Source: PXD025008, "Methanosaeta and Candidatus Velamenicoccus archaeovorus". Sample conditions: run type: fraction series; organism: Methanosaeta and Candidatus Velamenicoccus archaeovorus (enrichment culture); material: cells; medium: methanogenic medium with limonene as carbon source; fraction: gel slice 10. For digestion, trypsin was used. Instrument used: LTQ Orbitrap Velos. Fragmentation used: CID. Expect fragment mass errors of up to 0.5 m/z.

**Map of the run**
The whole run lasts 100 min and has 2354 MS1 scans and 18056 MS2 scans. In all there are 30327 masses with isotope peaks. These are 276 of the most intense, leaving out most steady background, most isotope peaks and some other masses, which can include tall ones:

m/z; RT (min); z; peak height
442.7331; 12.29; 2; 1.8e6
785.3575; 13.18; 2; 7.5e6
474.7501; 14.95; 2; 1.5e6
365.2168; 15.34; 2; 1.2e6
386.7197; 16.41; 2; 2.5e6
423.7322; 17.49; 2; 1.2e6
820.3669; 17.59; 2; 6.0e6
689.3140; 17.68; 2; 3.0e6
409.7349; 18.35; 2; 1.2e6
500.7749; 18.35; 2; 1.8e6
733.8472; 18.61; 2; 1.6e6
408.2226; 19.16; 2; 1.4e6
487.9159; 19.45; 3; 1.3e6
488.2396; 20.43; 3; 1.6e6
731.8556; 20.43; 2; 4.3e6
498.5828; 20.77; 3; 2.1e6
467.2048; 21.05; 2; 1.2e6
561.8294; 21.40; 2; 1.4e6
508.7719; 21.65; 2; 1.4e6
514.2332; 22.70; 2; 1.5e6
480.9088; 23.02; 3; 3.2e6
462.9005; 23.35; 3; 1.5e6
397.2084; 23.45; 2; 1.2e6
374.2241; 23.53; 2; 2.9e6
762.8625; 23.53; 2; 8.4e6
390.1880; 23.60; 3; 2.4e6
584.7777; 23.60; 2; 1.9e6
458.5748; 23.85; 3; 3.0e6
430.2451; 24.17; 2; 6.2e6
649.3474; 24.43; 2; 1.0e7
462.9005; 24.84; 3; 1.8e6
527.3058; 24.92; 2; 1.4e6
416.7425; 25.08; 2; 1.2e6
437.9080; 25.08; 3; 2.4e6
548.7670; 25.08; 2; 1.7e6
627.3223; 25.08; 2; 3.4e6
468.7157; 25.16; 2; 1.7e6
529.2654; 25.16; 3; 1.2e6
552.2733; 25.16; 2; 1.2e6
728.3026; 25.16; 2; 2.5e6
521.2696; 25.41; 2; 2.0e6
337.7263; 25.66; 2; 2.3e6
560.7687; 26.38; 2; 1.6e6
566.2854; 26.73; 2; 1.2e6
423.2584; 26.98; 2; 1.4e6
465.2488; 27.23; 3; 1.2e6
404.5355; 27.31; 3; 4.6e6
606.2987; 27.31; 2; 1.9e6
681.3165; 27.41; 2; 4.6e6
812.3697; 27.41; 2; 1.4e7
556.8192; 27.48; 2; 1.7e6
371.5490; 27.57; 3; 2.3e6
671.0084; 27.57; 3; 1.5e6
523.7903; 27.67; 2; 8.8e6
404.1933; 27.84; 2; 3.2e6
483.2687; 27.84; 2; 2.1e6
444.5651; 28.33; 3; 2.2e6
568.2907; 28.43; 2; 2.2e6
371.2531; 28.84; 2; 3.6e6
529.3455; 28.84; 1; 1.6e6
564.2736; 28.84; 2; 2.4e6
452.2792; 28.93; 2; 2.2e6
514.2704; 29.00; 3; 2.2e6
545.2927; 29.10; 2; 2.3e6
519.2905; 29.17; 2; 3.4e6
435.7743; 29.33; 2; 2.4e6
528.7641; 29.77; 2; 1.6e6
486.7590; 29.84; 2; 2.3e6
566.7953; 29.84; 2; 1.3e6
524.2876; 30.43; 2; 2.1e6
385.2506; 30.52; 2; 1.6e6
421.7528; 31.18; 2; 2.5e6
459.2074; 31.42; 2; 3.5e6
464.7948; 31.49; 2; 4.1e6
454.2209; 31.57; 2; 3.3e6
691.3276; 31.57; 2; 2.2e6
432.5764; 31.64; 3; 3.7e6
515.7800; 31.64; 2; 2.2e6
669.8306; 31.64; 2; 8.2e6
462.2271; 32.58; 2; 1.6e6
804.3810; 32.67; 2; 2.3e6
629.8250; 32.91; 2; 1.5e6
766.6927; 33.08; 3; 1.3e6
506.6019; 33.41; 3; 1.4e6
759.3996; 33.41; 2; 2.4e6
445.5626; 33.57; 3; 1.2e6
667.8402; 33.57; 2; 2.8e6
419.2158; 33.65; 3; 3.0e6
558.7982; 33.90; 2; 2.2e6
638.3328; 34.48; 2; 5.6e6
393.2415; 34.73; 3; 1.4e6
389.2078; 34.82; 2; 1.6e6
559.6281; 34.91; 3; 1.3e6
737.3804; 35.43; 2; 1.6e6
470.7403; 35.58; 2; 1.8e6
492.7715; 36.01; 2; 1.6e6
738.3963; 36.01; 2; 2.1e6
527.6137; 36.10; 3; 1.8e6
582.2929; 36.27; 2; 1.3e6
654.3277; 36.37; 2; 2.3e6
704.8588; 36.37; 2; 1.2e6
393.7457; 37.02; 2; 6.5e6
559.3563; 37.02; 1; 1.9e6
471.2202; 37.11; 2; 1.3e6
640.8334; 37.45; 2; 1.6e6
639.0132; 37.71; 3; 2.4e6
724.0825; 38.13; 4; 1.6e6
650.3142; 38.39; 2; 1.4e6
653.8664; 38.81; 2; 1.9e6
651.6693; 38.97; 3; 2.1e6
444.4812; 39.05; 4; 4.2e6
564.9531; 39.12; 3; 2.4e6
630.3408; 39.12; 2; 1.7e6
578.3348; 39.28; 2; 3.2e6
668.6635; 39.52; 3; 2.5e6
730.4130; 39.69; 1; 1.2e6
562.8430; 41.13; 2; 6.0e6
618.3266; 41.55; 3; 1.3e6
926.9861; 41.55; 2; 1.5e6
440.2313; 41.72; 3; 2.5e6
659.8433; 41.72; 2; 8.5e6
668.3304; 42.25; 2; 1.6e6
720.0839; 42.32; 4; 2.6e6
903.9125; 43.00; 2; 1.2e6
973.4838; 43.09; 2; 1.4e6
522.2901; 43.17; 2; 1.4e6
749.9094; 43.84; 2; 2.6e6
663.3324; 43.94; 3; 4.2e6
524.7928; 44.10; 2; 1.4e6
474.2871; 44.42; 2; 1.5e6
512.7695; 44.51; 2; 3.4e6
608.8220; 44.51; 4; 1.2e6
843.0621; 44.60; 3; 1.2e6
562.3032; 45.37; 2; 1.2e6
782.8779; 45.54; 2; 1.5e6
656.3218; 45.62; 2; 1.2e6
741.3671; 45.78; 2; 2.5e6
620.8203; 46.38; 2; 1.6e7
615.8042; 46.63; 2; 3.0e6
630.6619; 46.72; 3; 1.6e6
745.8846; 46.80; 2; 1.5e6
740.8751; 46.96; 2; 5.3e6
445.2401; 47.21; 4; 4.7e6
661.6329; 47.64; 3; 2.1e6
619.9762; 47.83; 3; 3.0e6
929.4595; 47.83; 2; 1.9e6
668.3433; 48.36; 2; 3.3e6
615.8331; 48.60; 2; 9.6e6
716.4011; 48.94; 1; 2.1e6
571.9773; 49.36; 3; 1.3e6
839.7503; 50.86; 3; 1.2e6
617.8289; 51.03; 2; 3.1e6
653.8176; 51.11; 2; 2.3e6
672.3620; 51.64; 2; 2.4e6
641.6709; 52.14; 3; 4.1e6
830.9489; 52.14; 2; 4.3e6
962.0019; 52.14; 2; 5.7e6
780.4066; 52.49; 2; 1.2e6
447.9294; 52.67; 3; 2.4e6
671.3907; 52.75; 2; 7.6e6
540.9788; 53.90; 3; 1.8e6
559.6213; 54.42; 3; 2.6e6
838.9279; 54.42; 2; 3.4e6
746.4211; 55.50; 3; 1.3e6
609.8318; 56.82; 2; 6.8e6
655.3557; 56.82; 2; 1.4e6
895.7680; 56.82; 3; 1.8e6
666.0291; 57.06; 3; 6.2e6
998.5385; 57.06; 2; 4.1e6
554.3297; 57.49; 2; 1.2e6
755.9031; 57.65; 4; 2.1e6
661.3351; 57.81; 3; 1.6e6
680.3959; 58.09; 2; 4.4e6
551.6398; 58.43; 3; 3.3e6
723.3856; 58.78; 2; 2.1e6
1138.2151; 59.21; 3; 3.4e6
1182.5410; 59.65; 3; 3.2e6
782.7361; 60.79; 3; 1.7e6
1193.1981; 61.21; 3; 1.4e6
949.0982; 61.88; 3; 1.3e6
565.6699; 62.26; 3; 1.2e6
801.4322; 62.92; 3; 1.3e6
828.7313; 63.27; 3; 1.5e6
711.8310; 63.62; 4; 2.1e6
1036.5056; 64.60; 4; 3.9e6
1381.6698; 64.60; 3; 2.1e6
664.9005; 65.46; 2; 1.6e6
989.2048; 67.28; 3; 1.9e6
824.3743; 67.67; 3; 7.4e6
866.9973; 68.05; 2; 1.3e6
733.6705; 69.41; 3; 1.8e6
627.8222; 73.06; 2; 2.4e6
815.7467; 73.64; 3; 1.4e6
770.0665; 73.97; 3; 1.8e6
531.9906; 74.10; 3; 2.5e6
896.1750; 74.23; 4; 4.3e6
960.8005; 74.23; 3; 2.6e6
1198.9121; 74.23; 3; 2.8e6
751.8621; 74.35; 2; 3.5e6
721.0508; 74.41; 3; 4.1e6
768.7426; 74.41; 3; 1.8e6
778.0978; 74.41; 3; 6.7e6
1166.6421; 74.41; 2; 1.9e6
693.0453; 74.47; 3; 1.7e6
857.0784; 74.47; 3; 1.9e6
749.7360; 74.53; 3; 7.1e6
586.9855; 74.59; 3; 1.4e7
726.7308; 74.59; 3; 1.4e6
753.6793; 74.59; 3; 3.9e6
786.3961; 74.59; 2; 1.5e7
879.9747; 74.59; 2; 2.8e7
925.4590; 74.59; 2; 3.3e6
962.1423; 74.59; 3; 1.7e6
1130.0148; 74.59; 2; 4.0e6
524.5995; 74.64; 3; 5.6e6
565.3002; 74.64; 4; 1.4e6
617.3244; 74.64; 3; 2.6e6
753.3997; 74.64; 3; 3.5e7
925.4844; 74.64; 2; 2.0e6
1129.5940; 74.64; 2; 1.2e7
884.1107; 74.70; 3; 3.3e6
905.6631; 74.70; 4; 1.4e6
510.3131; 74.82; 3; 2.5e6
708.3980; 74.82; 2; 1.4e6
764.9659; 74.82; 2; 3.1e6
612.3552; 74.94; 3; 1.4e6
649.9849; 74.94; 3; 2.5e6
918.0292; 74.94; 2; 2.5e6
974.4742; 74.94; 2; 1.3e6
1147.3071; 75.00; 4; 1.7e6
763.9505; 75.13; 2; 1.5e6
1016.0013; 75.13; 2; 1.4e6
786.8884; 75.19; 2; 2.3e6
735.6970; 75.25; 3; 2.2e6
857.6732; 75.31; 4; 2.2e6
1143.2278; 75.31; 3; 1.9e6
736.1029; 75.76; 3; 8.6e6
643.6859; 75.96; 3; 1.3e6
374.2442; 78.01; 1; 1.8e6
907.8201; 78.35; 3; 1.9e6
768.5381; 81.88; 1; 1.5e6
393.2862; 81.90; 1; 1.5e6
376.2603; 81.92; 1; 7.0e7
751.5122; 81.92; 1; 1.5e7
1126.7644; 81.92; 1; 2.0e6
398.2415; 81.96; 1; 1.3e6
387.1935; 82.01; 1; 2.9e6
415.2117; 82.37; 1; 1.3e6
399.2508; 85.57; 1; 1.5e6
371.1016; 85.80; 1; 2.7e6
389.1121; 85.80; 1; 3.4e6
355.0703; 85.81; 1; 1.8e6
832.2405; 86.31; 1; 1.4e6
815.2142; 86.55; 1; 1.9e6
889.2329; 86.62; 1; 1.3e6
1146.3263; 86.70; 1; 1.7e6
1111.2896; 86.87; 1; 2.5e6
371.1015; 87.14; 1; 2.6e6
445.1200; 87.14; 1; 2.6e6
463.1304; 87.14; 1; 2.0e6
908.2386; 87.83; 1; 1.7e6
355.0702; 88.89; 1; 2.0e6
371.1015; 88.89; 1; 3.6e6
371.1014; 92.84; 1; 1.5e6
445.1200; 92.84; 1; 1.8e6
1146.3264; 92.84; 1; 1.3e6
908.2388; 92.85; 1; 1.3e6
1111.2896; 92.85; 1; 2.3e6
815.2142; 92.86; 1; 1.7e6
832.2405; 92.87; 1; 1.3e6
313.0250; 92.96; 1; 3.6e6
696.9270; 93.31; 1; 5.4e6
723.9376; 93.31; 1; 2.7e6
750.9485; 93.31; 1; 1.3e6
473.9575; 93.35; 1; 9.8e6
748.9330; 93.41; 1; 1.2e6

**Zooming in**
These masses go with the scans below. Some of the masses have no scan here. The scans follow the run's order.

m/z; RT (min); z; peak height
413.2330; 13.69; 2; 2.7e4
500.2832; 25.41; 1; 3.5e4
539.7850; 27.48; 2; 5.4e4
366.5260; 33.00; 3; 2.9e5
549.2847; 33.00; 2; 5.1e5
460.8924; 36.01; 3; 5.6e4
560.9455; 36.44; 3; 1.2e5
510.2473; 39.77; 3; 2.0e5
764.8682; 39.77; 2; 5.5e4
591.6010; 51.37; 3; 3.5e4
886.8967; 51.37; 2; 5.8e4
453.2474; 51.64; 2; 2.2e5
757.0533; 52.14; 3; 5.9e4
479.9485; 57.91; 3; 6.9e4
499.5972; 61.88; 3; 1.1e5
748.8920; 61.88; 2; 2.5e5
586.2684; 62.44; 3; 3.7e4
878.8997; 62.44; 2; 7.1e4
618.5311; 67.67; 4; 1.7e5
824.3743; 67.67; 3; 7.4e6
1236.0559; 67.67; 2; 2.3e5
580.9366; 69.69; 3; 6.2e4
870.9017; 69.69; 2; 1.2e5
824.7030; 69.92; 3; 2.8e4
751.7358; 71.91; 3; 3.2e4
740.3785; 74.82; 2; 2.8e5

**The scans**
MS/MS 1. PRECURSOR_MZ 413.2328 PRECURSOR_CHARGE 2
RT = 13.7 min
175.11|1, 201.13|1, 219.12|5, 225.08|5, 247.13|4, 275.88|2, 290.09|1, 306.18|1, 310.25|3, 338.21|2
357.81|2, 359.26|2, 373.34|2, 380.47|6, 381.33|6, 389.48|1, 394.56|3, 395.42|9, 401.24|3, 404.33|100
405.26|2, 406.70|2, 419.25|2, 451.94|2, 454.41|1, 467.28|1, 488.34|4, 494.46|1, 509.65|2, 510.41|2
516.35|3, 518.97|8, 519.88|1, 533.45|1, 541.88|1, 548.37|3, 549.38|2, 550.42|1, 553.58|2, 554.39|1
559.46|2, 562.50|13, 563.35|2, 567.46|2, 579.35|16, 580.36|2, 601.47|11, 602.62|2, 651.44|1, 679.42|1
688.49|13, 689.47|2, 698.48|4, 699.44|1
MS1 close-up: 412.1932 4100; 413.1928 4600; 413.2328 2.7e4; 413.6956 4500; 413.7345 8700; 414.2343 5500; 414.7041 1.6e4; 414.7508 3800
First choice: HSIEIAR
Confidence: 50%
Runners-up: HSIELAR (50%)
Assignments (best match): 225.08 b2 | 310.25 a3 | 338.21 b3 | 359.26 y3 | 404.33 precursor-H2O^2 | 488.34 y4 | 601.47 y5 | 602.62 y5 isotope | 688.49 y6 | 689.47 y6 isotope

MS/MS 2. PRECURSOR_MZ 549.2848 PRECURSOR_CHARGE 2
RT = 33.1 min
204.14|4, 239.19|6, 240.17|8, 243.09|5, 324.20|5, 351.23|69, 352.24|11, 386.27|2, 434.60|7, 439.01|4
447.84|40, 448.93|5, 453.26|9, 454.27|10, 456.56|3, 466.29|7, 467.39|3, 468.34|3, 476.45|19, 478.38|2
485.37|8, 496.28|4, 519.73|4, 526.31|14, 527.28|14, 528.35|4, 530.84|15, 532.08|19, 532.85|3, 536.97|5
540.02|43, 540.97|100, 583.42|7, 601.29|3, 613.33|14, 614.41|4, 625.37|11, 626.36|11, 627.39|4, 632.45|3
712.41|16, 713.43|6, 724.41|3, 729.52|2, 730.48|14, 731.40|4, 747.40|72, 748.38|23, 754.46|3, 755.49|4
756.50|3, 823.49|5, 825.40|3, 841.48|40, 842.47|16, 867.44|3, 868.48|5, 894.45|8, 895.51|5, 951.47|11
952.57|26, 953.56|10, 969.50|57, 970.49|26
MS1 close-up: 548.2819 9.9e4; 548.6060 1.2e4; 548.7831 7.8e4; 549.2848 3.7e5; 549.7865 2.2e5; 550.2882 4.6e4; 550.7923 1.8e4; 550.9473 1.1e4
First choice: KQEVFDFGK
Confidence: 99%
Runners-up: n/a
Assignments: 204.14 y2 | 239.19 b2-H2O | 240.17 b2-NH3 | 351.23 y3 | 352.24 y3 isotope | 386.27 b3 | 447.84 b7^2 | 466.29 y4 | 468.34 b4-NH3 | 476.45 b8^2 or y8-H2O^2 | 540.02 precursor-H2O^2 | 613.33 y5 | 632.45 b5 | 712.41 y6 | 713.43 y6 isotope | 747.40 b6 | 748.38 b6 isotope | 823.49 y7-H2O | 841.48 y7 | 842.47 y7 isotope | 894.45 b7 | 895.51 b7 isotope | 951.47 b8 | 952.57 y8-NH3 | 953.56 y8-NH3 isotope | 969.50 y8 | 970.49 y8 isotope

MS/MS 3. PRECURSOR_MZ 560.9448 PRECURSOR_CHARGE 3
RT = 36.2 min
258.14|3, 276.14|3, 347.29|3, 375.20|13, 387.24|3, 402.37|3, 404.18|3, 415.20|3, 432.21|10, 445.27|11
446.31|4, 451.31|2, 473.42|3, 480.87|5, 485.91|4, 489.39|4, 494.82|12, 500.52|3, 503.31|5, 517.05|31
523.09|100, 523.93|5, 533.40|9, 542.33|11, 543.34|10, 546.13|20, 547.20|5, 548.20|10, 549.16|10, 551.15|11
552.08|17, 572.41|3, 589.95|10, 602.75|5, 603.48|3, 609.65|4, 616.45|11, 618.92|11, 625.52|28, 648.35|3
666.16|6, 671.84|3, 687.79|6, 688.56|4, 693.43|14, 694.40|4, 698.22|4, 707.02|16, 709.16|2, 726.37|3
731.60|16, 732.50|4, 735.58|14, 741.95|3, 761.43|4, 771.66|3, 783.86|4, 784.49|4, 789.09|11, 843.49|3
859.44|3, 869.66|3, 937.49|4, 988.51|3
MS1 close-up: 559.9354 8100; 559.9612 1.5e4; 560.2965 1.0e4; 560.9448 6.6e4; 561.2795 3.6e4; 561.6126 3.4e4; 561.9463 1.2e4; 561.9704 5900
First choice: GGPGYAIKDEFTPNSK
Confidence: 99%
Runners-up: n/a
Assignments: 432.21 b5 | 445.27 y4 | 446.31 y4 isotope | 494.82 b10^2 | 503.31 b6 | 517.05 y14-H2O^3 | 523.09 y14^3 | 533.40 y9^2 | 542.33 y15^3 | 589.95 y10^2 | 616.45 b7 or y11-H2O^2 | 618.92 b12^2 | 625.52 y11^2 | 693.43 y6 | 694.40 y6 isotope | 707.02 y12^2 | 735.58 y13^2 | 859.44 b9 | 937.49 y8 | 988.51 b10

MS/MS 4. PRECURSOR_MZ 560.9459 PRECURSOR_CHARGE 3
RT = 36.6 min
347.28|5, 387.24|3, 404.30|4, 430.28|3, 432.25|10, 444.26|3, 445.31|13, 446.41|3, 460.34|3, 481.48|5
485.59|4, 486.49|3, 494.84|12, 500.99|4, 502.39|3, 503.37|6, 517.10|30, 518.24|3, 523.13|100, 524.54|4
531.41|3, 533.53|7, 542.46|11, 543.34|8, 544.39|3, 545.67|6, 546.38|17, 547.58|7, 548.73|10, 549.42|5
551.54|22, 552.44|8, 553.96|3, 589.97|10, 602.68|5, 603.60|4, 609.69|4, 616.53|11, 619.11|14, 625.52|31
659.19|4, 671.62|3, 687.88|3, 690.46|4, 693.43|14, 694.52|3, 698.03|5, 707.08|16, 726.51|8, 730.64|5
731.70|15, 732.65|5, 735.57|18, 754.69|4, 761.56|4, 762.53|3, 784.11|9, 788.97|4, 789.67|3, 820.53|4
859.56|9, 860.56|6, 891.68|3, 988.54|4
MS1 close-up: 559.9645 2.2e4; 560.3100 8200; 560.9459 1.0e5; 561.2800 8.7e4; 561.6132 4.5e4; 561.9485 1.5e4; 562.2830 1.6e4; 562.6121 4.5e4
The same precursor as scan 3 and at about the same time. Shared peaks include that scan's y4, y6, y9^2, y10^2, y11^2, y12^2, y13^2 and y14^3.
First choice: GGPGYAIKDEFTPNSK
Confidence: 99%
Runners-up: n/a
Assignments: 430.28 b9^2 | 432.25 b5 | 445.31 y4 | 446.41 y4 isotope | 494.84 b10^2 | 503.37 b6 | 517.10 y14-H2O^3 | 523.13 y14^3 | 533.53 y9^2 | 546.38 y5 | 589.97 y10^2 | 616.53 b7 or y11-H2O^2 | 619.11 b12^2 | 625.52 y11^2 | 693.43 y6 | 694.52 y6 isotope | 707.08 y12^2 | 735.57 y13^2 | 784.11 y14^2 | 859.56 b9 | 860.56 b9 isotope | 988.54 b10

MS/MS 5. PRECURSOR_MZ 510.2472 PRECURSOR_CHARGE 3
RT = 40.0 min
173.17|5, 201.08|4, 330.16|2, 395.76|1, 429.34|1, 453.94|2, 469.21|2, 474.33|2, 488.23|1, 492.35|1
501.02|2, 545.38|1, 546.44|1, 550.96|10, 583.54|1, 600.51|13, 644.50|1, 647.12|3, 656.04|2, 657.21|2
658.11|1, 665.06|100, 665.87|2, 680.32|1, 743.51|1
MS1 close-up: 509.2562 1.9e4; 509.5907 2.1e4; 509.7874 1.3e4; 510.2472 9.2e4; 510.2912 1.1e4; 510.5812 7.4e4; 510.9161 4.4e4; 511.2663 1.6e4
First choice: SIEVYFGGDEKER
Confidence: 90%
Runners-up: n/a
Assignments: 173.17 a2 | 201.08 b2 | 469.21 y8^2 | 550.96 y9^2 | 600.51 y10^2 | 656.04 y11-H2O^2 | 665.06 y11^2

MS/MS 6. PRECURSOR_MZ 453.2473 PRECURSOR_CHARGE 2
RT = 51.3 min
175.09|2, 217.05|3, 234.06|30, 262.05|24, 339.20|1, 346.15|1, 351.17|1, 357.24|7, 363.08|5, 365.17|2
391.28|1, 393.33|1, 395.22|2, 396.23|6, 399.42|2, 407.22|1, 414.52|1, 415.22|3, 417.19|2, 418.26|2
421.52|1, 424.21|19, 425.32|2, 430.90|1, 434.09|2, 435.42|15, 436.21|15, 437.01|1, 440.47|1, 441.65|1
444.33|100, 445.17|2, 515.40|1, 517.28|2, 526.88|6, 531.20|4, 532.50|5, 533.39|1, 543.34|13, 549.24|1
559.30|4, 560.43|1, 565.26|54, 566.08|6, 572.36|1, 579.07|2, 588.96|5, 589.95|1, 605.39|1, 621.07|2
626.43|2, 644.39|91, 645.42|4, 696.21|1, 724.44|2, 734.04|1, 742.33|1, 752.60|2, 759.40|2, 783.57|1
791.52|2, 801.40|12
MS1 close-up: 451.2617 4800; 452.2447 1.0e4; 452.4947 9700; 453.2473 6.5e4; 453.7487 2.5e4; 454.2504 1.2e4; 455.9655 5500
First choice: NFTWPLK
Confidence: 98%
Runners-up: n/a
Assignments: 234.06 a2 | 262.05 b2 | 357.24 y3 | 363.08 b3 | 396.23 y6^2 | 444.33 precursor-H2O^2 | 531.20 b4-H2O | 543.34 y4 | 626.43 y5-H2O | 644.39 y5 | 645.42 y5 isotope | 759.40 b6 | 791.52 y6

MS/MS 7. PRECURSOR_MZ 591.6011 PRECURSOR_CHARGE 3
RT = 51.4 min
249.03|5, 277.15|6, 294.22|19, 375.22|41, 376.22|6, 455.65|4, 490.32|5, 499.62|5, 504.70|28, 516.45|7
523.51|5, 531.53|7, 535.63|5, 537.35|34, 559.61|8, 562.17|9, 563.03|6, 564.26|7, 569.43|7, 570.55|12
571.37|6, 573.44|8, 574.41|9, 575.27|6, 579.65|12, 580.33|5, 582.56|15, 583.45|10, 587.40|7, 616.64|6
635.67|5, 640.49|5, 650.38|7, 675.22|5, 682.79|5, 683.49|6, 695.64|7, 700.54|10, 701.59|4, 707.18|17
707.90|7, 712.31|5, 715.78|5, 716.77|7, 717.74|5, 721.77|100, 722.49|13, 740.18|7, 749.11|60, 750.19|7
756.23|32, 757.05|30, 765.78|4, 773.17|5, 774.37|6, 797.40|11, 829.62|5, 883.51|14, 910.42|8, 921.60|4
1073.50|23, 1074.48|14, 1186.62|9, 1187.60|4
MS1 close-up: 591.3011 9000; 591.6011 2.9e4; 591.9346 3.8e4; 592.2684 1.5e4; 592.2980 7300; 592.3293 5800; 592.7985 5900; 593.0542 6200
First choice: LYPEFM(+15.99)M(+15.99)ELPDAER
Confidence: 99%
Runners-up: n/a
Assignments: 277.15 b2 | 294.22 y5^2 | 375.22 y3 | 376.22 y3 isotope | 490.32 y4 | 537.35 b8^2 | 562.17 y9^2 | 587.40 y5 | 650.38 b5 | 700.54 y11^2 or y6 | 749.11 y12^2 | 797.40 b6 | 1073.50 b8 | 1074.48 b8 isotope | 1186.62 b9 | 1187.60 b9 isotope

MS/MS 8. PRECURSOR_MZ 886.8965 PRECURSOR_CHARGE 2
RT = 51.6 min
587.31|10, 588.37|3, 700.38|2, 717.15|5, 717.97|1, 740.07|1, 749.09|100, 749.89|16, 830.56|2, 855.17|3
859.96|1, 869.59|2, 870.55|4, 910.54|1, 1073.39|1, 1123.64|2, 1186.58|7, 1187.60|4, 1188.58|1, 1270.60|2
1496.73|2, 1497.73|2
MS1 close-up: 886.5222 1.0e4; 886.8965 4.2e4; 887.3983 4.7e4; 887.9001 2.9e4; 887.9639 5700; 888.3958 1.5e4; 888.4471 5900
The same neutral mass as scan 7, in a different charge state and at about the same time. The peaks in common include that scan's b9, y5 and y12^2.
First choice: LYPEFM(+15.99)M(+15.99)ELPDAER
Confidence: 90%
Runners-up: n/a
Assignments: 587.31 y5 | 588.37 y5 isotope | 700.38 y6 | 749.09 y12^2 | 1186.58 b9 | 1187.60 b9 isotope

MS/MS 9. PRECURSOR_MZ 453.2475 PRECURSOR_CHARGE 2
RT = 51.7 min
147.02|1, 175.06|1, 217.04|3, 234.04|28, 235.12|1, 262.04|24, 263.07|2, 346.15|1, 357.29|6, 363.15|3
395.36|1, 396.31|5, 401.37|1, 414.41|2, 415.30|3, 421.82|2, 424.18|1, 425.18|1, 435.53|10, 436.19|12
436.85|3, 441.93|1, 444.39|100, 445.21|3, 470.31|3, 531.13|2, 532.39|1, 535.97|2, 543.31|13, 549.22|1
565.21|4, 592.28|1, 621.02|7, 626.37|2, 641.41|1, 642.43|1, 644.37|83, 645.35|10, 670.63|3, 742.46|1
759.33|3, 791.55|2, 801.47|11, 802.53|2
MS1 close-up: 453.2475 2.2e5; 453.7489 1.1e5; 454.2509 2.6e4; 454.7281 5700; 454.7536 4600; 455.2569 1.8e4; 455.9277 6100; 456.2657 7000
The same precursor as scan 6 and at about the same time. Recurring here: scan 6's b2, b3, b6, y3, y4, y5, y6 and y6^2.
First choice: NFTWPLK
Confidence: 98%
Runners-up: n/a
Assignments: 234.04 a2 | 262.04 b2 | 357.29 y3 | 363.15 b3 | 396.31 y6^2 | 444.39 precursor-H2O^2 | 531.13 b4-H2O | 543.31 y4 | 644.37 y5 | 645.35 y5 isotope | 759.33 b6 | 791.55 y6

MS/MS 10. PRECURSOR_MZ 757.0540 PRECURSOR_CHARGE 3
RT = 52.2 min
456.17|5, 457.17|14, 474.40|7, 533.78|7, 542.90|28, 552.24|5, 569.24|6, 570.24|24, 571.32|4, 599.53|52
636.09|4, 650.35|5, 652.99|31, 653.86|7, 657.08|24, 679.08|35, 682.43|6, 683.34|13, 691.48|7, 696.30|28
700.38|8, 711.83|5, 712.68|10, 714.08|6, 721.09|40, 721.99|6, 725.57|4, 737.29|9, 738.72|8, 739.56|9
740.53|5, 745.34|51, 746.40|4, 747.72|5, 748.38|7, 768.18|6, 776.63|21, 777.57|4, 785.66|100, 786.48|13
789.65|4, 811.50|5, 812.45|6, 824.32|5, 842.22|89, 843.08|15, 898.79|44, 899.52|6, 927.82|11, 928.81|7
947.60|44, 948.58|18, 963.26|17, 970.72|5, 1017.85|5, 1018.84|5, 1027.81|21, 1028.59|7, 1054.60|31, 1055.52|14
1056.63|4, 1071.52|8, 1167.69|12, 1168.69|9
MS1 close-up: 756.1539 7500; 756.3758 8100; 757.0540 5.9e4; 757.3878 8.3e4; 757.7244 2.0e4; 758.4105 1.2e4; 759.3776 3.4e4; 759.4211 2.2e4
First choice: QSEELLEQDIHPTVIAAGYR
Confidence: 99%
Runners-up: n/a
Assignments: 456.17 b4-H2O | 457.17 b4-NH3 | 542.90 y10^2 | 569.24 b5-H2O | 570.24 b5-NH3 | 571.32 b5-NH3 isotope | 599.53 y11^2 or y16^3 | 650.35 y6 | 652.99 b11-H2O^2 | 657.08 y12^2 | 682.43 b6-H2O | 683.34 b6-NH3 | 700.38 b6 | 721.09 y13^2 | 776.63 y14-H2O^2 | 785.66 y14^2 | 812.45 b7-NH3 | 842.22 y15^2 | 898.79 y16^2 | 947.60 y9 | 948.58 y9 isotope | 963.26 y17^2 | 1027.81 y18^2

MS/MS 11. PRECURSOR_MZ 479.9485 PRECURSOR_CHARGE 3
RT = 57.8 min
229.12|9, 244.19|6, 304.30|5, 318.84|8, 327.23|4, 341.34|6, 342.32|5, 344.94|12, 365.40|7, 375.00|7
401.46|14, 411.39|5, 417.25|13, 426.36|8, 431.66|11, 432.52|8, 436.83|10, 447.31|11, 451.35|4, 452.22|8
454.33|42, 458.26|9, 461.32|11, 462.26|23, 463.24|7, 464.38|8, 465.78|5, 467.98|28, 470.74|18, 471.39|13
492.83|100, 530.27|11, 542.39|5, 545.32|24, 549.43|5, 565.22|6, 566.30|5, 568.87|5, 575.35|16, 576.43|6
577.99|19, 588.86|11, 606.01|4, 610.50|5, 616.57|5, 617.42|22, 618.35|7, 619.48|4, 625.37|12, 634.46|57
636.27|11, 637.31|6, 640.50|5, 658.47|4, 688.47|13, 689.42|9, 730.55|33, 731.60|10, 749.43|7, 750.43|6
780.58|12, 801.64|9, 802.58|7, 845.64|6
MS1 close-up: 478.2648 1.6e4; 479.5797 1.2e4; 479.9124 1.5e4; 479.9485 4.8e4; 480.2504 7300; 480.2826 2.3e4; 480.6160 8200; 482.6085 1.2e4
First choice: AVLGIGPGDLSTLPK
Confidence: 99%
Runners-up: n/a
Assignments: 244.19 y2 | 341.34 b4 | 447.31 b10^2 | 454.33 b5 | 458.26 y4 | 464.38 y9^2 | 492.83 y10^2 | 545.32 y5 | 549.43 y11^2 | 577.99 y12^2 | 588.86 b13-H2O^2 | 634.46 y13^2 | 640.50 y6-H2O | 658.47 y6 | 780.58 b9

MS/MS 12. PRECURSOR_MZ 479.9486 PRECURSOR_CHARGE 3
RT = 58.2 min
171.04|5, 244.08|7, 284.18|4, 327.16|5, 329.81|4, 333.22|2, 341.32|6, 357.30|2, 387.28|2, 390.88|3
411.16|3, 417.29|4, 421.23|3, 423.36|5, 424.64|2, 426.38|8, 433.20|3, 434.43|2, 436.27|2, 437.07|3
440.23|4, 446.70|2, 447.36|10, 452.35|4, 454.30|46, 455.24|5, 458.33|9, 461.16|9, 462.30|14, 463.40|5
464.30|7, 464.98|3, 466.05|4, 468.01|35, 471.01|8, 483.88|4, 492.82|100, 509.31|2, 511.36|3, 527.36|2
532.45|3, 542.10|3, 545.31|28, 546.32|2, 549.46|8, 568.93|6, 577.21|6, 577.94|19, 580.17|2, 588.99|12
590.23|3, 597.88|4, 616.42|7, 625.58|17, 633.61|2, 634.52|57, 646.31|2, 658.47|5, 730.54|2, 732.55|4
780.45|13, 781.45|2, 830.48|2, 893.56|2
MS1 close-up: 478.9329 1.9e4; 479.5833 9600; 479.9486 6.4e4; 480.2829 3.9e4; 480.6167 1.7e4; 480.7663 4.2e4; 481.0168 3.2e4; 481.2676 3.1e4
Same precursor as scan 11 and at about the same time. The peaks in common include that scan's y4, y5, y6, y9^2, y10^2, y11^2, y12^2 and y13^2.
First choice: AVLGIGPGDLSTLPK
Confidence: 99%
Runners-up: n/a
Assignments: 171.04 b2 | 244.08 y2 | 284.18 b3 | 333.22 b8^2 | 341.32 b4 | 357.30 y3 | 387.28 y7^2 | 436.27 b5-H2O | 447.36 b10^2 | 454.30 b5 | 458.33 y4 | 464.30 y9^2 | 492.82 y10^2 | 511.36 b6 | 527.36 y5-H2O | 545.31 y5 | 546.32 y5 isotope | 549.46 y11^2 | 577.94 y12^2 | 588.99 b13-H2O^2 | 597.88 b13^2 | 625.58 y13-H2O^2 | 634.52 y13^2 | 658.47 y6 | 780.45 b9 | 781.45 b9 isotope | 830.48 y8 | 893.56 b10

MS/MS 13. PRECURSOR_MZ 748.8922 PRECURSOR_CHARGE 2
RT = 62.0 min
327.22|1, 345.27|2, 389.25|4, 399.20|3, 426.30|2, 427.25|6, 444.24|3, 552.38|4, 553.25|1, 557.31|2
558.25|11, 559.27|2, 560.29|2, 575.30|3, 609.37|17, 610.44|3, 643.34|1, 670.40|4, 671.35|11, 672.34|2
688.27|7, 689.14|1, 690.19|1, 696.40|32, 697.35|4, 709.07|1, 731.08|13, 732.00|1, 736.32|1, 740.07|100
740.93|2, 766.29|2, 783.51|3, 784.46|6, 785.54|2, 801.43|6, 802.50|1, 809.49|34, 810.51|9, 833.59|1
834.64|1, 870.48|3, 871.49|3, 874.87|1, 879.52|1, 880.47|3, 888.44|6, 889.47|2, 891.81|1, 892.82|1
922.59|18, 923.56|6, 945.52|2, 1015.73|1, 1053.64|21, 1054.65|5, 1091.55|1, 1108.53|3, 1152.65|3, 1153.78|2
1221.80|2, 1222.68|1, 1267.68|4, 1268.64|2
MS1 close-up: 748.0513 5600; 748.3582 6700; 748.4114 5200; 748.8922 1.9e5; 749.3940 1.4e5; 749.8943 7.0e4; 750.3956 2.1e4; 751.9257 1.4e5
First choice: QTDVMIISGYLTR
Confidence: 99%
Runners-up: n/a
Assignments: 389.25 y3 | 426.30 b4-H2O | 427.25 b4-NH3 | 444.24 b4 | 552.38 y4 | 553.25 y4 isotope | 557.31 b5-H2O | 558.25 b5-NH3 | 559.27 b5-NH3 isotope | 575.30 b5 | 609.37 y5 | 610.44 y5 isotope | 670.40 b6-H2O | 671.35 b6-NH3 | 672.34 b6-NH3 isotope | 688.27 b6 | 689.14 b6 isotope | 696.40 y6 | 697.35 y6 isotope | 740.07 precursor-H2O^2 | 783.51 b7-H2O | 784.46 b7-NH3 | 785.54 b7-NH3 isotope | 801.43 b7 | 802.50 b7 isotope | 809.49 y7 | 810.51 y7 isotope | 870.48 b8-H2O | 871.49 b8-NH3 | 888.44 b8 | 889.47 b8 isotope | 922.59 y8 | 923.56 y8 isotope | 945.52 b9 | 1053.64 y9 | 1054.65 y9 isotope | 1108.53 b10 | 1152.65 y10 | 1153.78 y10 isotope | 1267.68 y11 | 1268.64 y11 isotope

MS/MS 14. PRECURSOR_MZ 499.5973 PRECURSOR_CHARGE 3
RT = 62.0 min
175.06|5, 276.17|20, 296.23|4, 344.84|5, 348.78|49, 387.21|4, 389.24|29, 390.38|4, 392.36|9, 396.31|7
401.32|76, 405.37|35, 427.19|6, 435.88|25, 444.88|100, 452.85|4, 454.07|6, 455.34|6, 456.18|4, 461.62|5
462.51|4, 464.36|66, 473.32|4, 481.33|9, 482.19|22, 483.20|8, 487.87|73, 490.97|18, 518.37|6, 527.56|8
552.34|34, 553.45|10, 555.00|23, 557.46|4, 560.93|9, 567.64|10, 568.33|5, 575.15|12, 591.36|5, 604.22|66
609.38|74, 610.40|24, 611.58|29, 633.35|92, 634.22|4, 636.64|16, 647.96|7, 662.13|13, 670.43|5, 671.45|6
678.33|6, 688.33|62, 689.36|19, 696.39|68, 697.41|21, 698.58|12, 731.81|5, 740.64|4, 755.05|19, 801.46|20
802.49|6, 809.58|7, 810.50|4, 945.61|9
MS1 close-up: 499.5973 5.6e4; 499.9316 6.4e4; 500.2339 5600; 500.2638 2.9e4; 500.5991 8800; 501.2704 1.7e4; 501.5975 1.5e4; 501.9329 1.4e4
Same neutral mass as scan 13, at another charge and at about the same time. The peaks in common include scan 13's b6, b7, b9, y3, y4, y5, y6 and y7.
First choice: QTDVMIISGYLTR
Confidence: 99%
Runners-up: n/a
Assignments: 175.06 y1 | 276.17 y2 | 344.84 b6^2 | 348.78 y6^2 | 389.24 y3 | 390.38 y3 isotope | 392.36 b7-H2O^2 | 401.32 b7^2 | 405.37 y7^2 | 427.19 b4-NH3 | 435.88 b8-H2O^2 | 444.88 b8^2 | 464.36 b9-H2O^2 | 473.32 b9^2 | 527.56 y9^2 | 552.34 y4 | 553.45 y4 isotope | 555.00 b10^2 | 575.15 b5 | 591.36 y5-H2O | 609.38 y5 | 610.40 y5 isotope | 611.58 b11^2 | 662.13 b12^2 | 670.43 b6-H2O | 678.33 y6-H2O | 688.33 b6 | 689.36 b6 isotope | 696.39 y6 | 697.41 y6 isotope | 801.46 b7 | 802.49 b7 isotope | 809.58 y7 | 810.50 y7 isotope | 945.61 b9

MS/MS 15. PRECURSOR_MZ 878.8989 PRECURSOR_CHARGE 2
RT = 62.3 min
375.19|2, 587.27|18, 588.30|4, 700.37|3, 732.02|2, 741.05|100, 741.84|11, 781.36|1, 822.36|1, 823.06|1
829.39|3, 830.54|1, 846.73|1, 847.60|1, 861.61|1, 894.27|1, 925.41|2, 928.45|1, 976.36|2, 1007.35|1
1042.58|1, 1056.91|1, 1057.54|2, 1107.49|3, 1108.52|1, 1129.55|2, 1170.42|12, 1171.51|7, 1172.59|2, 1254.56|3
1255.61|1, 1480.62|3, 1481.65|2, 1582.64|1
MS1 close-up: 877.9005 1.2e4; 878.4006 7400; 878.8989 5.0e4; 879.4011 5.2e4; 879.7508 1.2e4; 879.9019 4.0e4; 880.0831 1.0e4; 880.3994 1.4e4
Against scan 8, the neutral mass is about 16.00 Da lighter. Recurring here: scan 8's y5 and y6. Moved by the same mass, divided by the ion's charge: scan 8's b9 to 1170.42, y12^2 to 741.05.
First choice: LYPEFMM(+15.99)ELPDAER
Confidence: 98%
Runners-up: n/a
Assignments: 375.19 y3 | 587.27 y5 | 588.30 y5 isotope | 700.37 y6 | 732.02 y12-H2O^2 | 741.05 y12^2 | 781.36 b6 | 829.39 y7 | 830.54 y7 isotope | 928.45 b7 | 1107.49 y9 | 1108.52 y9 isotope | 1170.42 b9 | 1171.51 b9 isotope | 1254.56 y10 | 1255.61 y10 isotope | 1480.62 y12 | 1481.65 y12 isotope | 1582.64 b13

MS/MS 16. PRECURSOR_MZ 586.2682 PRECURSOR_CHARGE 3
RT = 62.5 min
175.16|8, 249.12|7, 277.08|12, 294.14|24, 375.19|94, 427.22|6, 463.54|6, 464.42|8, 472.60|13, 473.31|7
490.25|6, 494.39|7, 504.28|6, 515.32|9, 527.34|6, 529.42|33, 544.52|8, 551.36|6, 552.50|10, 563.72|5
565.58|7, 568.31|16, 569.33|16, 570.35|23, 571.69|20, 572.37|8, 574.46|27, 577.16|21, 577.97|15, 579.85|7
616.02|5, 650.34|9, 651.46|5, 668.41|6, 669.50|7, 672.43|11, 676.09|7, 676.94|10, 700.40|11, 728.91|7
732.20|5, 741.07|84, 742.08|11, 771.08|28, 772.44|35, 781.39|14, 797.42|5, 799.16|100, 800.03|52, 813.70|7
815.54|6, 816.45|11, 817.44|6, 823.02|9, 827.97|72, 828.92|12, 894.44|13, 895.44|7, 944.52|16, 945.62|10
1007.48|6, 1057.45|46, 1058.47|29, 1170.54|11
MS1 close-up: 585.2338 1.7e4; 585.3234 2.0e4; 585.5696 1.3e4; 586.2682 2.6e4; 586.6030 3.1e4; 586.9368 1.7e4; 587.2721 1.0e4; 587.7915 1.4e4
The same neutral mass as scan 15, in a different charge state and at about the same time. Shared peaks include that scan's b6, b9, y3, y6 and y12^2.
First choice: LYPEFMM(+15.99)ELPDAER
Confidence: 60%
Runners-up: LYPEFM(+15.99)MELPDAER (40%)
Assignments (best match): 175.16 y1 | 249.12 a2 | 277.08 b2 | 294.14 y5^2 | 375.19 y3 | 490.25 y4 | 529.42 b8^2 | 650.34 b5 | 651.46 b5 isotope | 700.40 y6 | 741.07 y12^2 | 781.39 b6 | 1057.45 b8 | 1058.47 b8 isotope | 1170.54 b9

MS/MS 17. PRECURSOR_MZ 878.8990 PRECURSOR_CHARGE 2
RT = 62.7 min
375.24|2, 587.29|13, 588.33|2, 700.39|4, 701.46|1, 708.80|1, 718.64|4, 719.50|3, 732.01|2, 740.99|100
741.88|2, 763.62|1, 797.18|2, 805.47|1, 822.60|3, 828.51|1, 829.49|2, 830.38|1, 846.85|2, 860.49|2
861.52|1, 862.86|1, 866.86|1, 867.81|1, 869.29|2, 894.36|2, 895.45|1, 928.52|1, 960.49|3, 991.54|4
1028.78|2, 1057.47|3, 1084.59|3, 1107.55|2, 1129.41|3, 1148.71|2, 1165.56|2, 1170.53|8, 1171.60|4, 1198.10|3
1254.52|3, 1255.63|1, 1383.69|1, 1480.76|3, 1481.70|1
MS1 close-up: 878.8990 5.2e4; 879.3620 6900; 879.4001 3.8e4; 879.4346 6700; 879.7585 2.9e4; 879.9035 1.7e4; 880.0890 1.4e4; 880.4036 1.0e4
Same precursor as scan 15 and at about the same time. A modification may sit on another residue here, which would move the fragments between the two sites. Shared peaks include that scan's y3, y5, y6, y7, y9, y10, y12 and y12^2.
First choice: LYPEFM(+15.99)MELPDAER
Confidence: 95%
Runners-up: n/a
Assignments: 375.24 y3 | 587.29 y5 | 588.33 y5 isotope | 700.39 y6 | 701.46 y6 isotope | 740.99 y12^2 | 822.60 y13^2 | 829.49 y7 | 830.38 y7 isotope | 960.49 y8 | 1057.47 b8 | 1107.55 y9 | 1170.53 b9 | 1171.60 b9 isotope | 1254.52 y10 | 1255.63 y10 isotope | 1480.76 y12 | 1481.70 y12 isotope

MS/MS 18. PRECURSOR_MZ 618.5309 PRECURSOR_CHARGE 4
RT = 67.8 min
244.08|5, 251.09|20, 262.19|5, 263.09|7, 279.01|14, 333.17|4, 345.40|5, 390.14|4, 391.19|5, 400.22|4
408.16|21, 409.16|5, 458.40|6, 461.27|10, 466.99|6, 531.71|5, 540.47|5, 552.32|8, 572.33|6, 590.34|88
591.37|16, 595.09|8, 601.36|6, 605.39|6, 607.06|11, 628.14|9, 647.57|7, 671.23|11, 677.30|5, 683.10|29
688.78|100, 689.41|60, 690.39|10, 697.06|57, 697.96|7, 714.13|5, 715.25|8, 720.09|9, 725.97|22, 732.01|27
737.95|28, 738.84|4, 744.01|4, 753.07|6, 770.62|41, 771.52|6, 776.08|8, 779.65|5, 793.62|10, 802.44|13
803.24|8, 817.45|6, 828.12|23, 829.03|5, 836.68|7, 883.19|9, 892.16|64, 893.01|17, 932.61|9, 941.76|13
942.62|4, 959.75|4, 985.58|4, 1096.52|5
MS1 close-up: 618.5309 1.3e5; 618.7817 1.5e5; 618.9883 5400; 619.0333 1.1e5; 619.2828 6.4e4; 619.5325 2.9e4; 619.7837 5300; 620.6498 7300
First choice: DYEPLYHPDYVFDQVEQADK
Confidence: 99%
Runners-up: n/a
Assignments: 251.09 a2 | 262.19 y2 | 279.01 b2 | 333.17 y3 | 345.40 y6^2 | 390.14 b3-H2O | 408.16 b3 | 409.16 b3 isotope | 461.27 y4 | 540.47 y9^2 | 572.33 y5-H2O | 590.34 y5 | 591.37 y5 isotope | 688.78 y17^3 | 689.41 y6 | 690.39 y6 isotope | 697.06 b11^2 | 720.09 y12-H2O^2 | 732.01 y18^3 | 770.62 b12^2 | 817.45 y7 | 828.12 b13^2 | 892.16 b14^2 | 932.61 y8 or b15-H2O^2 | 941.76 b15^2

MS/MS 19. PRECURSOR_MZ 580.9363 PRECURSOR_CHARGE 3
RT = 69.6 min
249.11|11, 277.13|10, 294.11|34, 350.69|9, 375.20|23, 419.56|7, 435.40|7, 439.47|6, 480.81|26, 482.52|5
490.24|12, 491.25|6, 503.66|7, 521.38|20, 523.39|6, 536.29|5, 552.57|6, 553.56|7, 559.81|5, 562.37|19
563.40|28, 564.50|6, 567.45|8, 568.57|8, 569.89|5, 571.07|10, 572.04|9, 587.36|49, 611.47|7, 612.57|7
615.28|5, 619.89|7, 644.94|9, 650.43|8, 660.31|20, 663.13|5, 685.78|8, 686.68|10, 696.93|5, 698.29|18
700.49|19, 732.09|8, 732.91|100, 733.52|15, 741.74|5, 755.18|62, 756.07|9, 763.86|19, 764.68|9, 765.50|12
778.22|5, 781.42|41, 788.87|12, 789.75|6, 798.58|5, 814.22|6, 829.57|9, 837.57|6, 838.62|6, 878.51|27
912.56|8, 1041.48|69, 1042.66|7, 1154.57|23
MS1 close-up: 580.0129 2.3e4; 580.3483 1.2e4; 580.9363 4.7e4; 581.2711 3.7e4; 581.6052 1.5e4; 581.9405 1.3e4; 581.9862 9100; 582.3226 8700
Against scan 15, the neutral mass is about 16.00 Da lighter. Recurring here: that scan's b6, y3, y5, y6 and y7. Shifted by that mass, divided by the ion's charge: scan 15's b7 to 912.56, b9 to 1154.57, y12^2 to 732.91.
First choice: LYPEFMMELPDAER
Confidence: 99%
Runners-up: n/a
Assignments: 249.11 a2 | 277.13 b2 | 294.11 y5^2 | 350.69 y6^2 | 375.20 y3 | 480.81 y8^2 | 490.24 y4 | 521.38 b8^2 | 587.36 y5 | 619.89 y10^2 | 650.43 b5 | 700.49 y6 | 732.91 y12^2 | 781.42 b6 | 829.57 y7 | 912.56 b7 | 1041.48 b8 | 1042.66 b8 isotope | 1154.57 b9

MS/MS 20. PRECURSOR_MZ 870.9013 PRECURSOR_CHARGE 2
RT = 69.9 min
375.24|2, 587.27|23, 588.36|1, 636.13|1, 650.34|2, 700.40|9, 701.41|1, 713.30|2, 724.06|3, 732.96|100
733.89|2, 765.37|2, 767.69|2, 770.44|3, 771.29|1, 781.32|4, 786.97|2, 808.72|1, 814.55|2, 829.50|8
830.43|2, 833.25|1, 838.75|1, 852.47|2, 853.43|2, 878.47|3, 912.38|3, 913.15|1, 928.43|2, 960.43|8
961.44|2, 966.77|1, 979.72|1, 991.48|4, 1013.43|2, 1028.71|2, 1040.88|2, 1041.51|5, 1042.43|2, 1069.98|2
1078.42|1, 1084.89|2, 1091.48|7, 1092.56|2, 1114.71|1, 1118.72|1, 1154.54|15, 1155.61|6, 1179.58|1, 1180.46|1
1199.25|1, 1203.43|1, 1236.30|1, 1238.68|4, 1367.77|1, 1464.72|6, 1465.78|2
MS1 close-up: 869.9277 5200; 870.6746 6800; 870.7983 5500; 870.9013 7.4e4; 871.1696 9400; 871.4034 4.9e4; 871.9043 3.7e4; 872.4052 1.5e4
The same neutral mass as scan 19, in a different charge state and at about the same time. The peaks in common include scan 19's b6, b7, b8, b9, y5, y6, y7 and y12^2.
First choice: LYPEFMMELPDAER
Confidence: 99%
Runners-up: n/a
Assignments: 587.27 y5 | 588.36 y5 isotope | 700.40 y6 | 701.41 y6 isotope | 724.06 y12-H2O^2 | 732.96 y12^2 | 781.32 b6 | 829.50 y7 | 830.43 y7 isotope | 912.38 b7 | 960.43 y8 | 961.44 y8 isotope | 1041.51 b8 | 1042.43 b8 isotope | 1091.48 y9 | 1092.56 y9 isotope | 1154.54 b9 | 1155.61 b9 isotope | 1238.68 y10 | 1464.72 y12 | 1465.78 y12 isotope

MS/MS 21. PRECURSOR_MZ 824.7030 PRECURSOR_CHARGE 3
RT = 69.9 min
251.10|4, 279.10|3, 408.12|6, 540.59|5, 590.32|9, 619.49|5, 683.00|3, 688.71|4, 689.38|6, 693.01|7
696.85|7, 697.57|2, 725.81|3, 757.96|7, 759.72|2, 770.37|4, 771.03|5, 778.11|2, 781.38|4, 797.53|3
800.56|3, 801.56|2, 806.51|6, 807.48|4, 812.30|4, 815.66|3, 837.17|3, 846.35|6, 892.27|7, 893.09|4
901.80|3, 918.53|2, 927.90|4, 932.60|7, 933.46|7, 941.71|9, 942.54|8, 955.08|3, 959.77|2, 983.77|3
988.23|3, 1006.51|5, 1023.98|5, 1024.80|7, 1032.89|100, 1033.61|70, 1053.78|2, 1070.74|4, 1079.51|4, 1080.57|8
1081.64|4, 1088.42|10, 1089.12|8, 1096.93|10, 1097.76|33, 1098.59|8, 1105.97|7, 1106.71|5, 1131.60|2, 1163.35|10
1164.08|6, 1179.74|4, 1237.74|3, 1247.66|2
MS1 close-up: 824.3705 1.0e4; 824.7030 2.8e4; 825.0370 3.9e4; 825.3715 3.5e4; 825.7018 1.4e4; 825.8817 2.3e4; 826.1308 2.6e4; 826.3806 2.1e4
Relative to scan 18, the neutral mass is about 0.99 Da heavier. Shared peaks include that scan's b2, b3, b11^2, b12^2, b15^2 and y6.
First choice: DYEPLYHPDYVFDQ(+0.98)VEQADK
Confidence: 95%
Runners-up: n/a
Assignments: 251.10 a2 | 279.10 b2 | 408.12 b3 | 689.38 y6 | 696.85 b11^2 | 770.37 b12^2 | 781.38 b6 | 918.53 b7 | 927.90 y15^2 | 933.46 y8 | 941.71 b15^2 | 1006.51 b16^2 | 1032.89 y17^2 | 1080.57 y9 | 1081.64 y9 isotope | 1088.42 y18-H2O^2 | 1096.93 b18-H2O^2 | 1097.76 y18^2 | 1163.35 b19^2

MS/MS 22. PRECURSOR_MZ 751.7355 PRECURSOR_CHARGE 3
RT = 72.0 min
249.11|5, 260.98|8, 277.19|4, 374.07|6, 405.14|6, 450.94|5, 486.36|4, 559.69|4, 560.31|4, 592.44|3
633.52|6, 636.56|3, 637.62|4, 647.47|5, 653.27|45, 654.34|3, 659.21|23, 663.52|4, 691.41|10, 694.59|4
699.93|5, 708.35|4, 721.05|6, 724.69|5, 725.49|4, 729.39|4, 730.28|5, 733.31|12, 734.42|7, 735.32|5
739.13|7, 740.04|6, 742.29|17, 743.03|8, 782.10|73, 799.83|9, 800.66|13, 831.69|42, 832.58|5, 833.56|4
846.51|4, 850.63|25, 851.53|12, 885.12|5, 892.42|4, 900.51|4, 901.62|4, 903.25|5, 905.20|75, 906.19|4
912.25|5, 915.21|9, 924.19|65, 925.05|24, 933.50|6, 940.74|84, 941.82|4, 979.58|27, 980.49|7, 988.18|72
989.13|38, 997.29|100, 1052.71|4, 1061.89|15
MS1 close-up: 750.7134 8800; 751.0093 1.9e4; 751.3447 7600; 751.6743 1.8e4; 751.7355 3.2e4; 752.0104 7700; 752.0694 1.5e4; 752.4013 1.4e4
First choice: MEIAFVGGSESVLGFNLAGVKK
Confidence: 90%
Runners-up: n/a
Assignments: 260.98 b2 | 592.44 b5 | 659.21 y20-H2O^3 | 691.41 b6 | 729.39 y7 | 782.10 y16^2 | 831.69 y17^2 | 892.42 b9 | 905.20 y18^2 | 933.50 y9 | 940.74 y19^2 or b19^2 | 988.18 y20-H2O^2 | 997.29 y20^2 | 1061.89 y21^2

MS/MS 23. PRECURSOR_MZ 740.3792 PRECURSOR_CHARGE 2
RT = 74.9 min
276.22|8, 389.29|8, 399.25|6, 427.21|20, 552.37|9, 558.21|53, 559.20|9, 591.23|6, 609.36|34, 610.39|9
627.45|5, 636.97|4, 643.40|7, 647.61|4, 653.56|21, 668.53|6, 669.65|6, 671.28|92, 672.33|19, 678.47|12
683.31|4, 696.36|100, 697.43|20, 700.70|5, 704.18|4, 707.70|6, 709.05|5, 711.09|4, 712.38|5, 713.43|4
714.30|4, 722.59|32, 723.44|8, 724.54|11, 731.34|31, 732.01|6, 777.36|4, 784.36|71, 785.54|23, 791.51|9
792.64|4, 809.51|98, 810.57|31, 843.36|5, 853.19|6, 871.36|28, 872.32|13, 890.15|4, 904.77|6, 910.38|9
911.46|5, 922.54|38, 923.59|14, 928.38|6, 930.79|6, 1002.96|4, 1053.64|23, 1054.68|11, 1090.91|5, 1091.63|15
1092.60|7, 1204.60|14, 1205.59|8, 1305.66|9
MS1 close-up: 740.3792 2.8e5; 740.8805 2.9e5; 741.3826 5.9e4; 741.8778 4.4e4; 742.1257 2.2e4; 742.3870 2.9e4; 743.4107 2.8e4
Relative to scan 13, the neutral mass is about 17.03 Da lighter. Recurring here: that scan's y3, y4, y5, y6, y7, y8 and y9. Moved by the same mass: scan 13's b4 to 427.21, b5 to 558.21, b6 to 671.28, b7 to 784.36, b8 to 871.36.
First choice: (-17.03)-QTDVMIISGYLTR
Confidence: 99%
Runners-up: n/a
Assignments: 276.22 y2 | 389.29 y3 | 399.25 a4 | 427.21 b4 | 552.37 y4 | 558.21 b5 | 559.20 b5 isotope | 609.36 y5 | 610.39 y5 isotope | 643.40 a6 | 671.28 b6 | 672.33 b6 isotope | 696.36 y6 | 697.43 y6 isotope | 731.34 precursor-H2O^2 | 784.36 b7 | 785.54 b7 isotope | 791.51 y7-H2O | 792.64 y7-H2O isotope | 809.51 y7 | 810.57 y7 isotope | 843.36 a8 | 871.36 b8 | 872.32 b8 isotope | 910.38 b9-H2O | 922.54 y8 | 923.59 y8 isotope | 928.38 b9 | 1053.64 y9 | 1054.68 y9 isotope | 1091.63 b10 | 1092.60 b10 isotope | 1204.60 b11 | 1205.59 b11 isotope | 1305.66 b12

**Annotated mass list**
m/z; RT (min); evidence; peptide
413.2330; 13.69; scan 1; HSIEIAR (I or L uncertain)
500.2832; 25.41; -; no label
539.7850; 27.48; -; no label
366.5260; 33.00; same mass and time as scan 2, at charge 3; KQEVFDFGK
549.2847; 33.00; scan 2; KQEVFDFGK
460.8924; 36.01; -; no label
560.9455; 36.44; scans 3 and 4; GGPGYAIKDEFTPNSK
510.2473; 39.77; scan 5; SIEVYFGGDEKER
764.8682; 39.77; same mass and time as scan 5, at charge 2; SIEVYFGGDEKER
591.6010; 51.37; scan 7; LYPEFM(+15.99)M(+15.99)ELPDAER
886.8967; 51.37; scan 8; LYPEFM(+15.99)M(+15.99)ELPDAER
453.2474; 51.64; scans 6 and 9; NFTWPLK
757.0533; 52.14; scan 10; QSEELLEQDIHPTVIAAGYR
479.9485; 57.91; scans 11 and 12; AVLGIGPGDLSTLPK
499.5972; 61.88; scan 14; QTDVMIISGYLTR
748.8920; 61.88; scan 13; QTDVMIISGYLTR
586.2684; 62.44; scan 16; LYPEFMM(+15.99)ELPDAER (site uncertain)
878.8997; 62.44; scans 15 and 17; LYPEFMM(+15.99)ELPDAER
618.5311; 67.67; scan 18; DYEPLYHPDYVFDQVEQADK
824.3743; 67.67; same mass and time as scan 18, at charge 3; DYEPLYHPDYVFDQVEQADK
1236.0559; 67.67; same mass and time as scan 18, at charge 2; DYEPLYHPDYVFDQVEQADK
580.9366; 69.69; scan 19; LYPEFMMELPDAER
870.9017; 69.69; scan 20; LYPEFMMELPDAER
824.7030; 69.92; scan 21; DYEPLYHPDYVFDQ(+0.98)VEQADK
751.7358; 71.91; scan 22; MEIAFVGGSESVLGFNLAGVKK
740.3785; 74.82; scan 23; (-17.03)-QTDVMIISGYLTR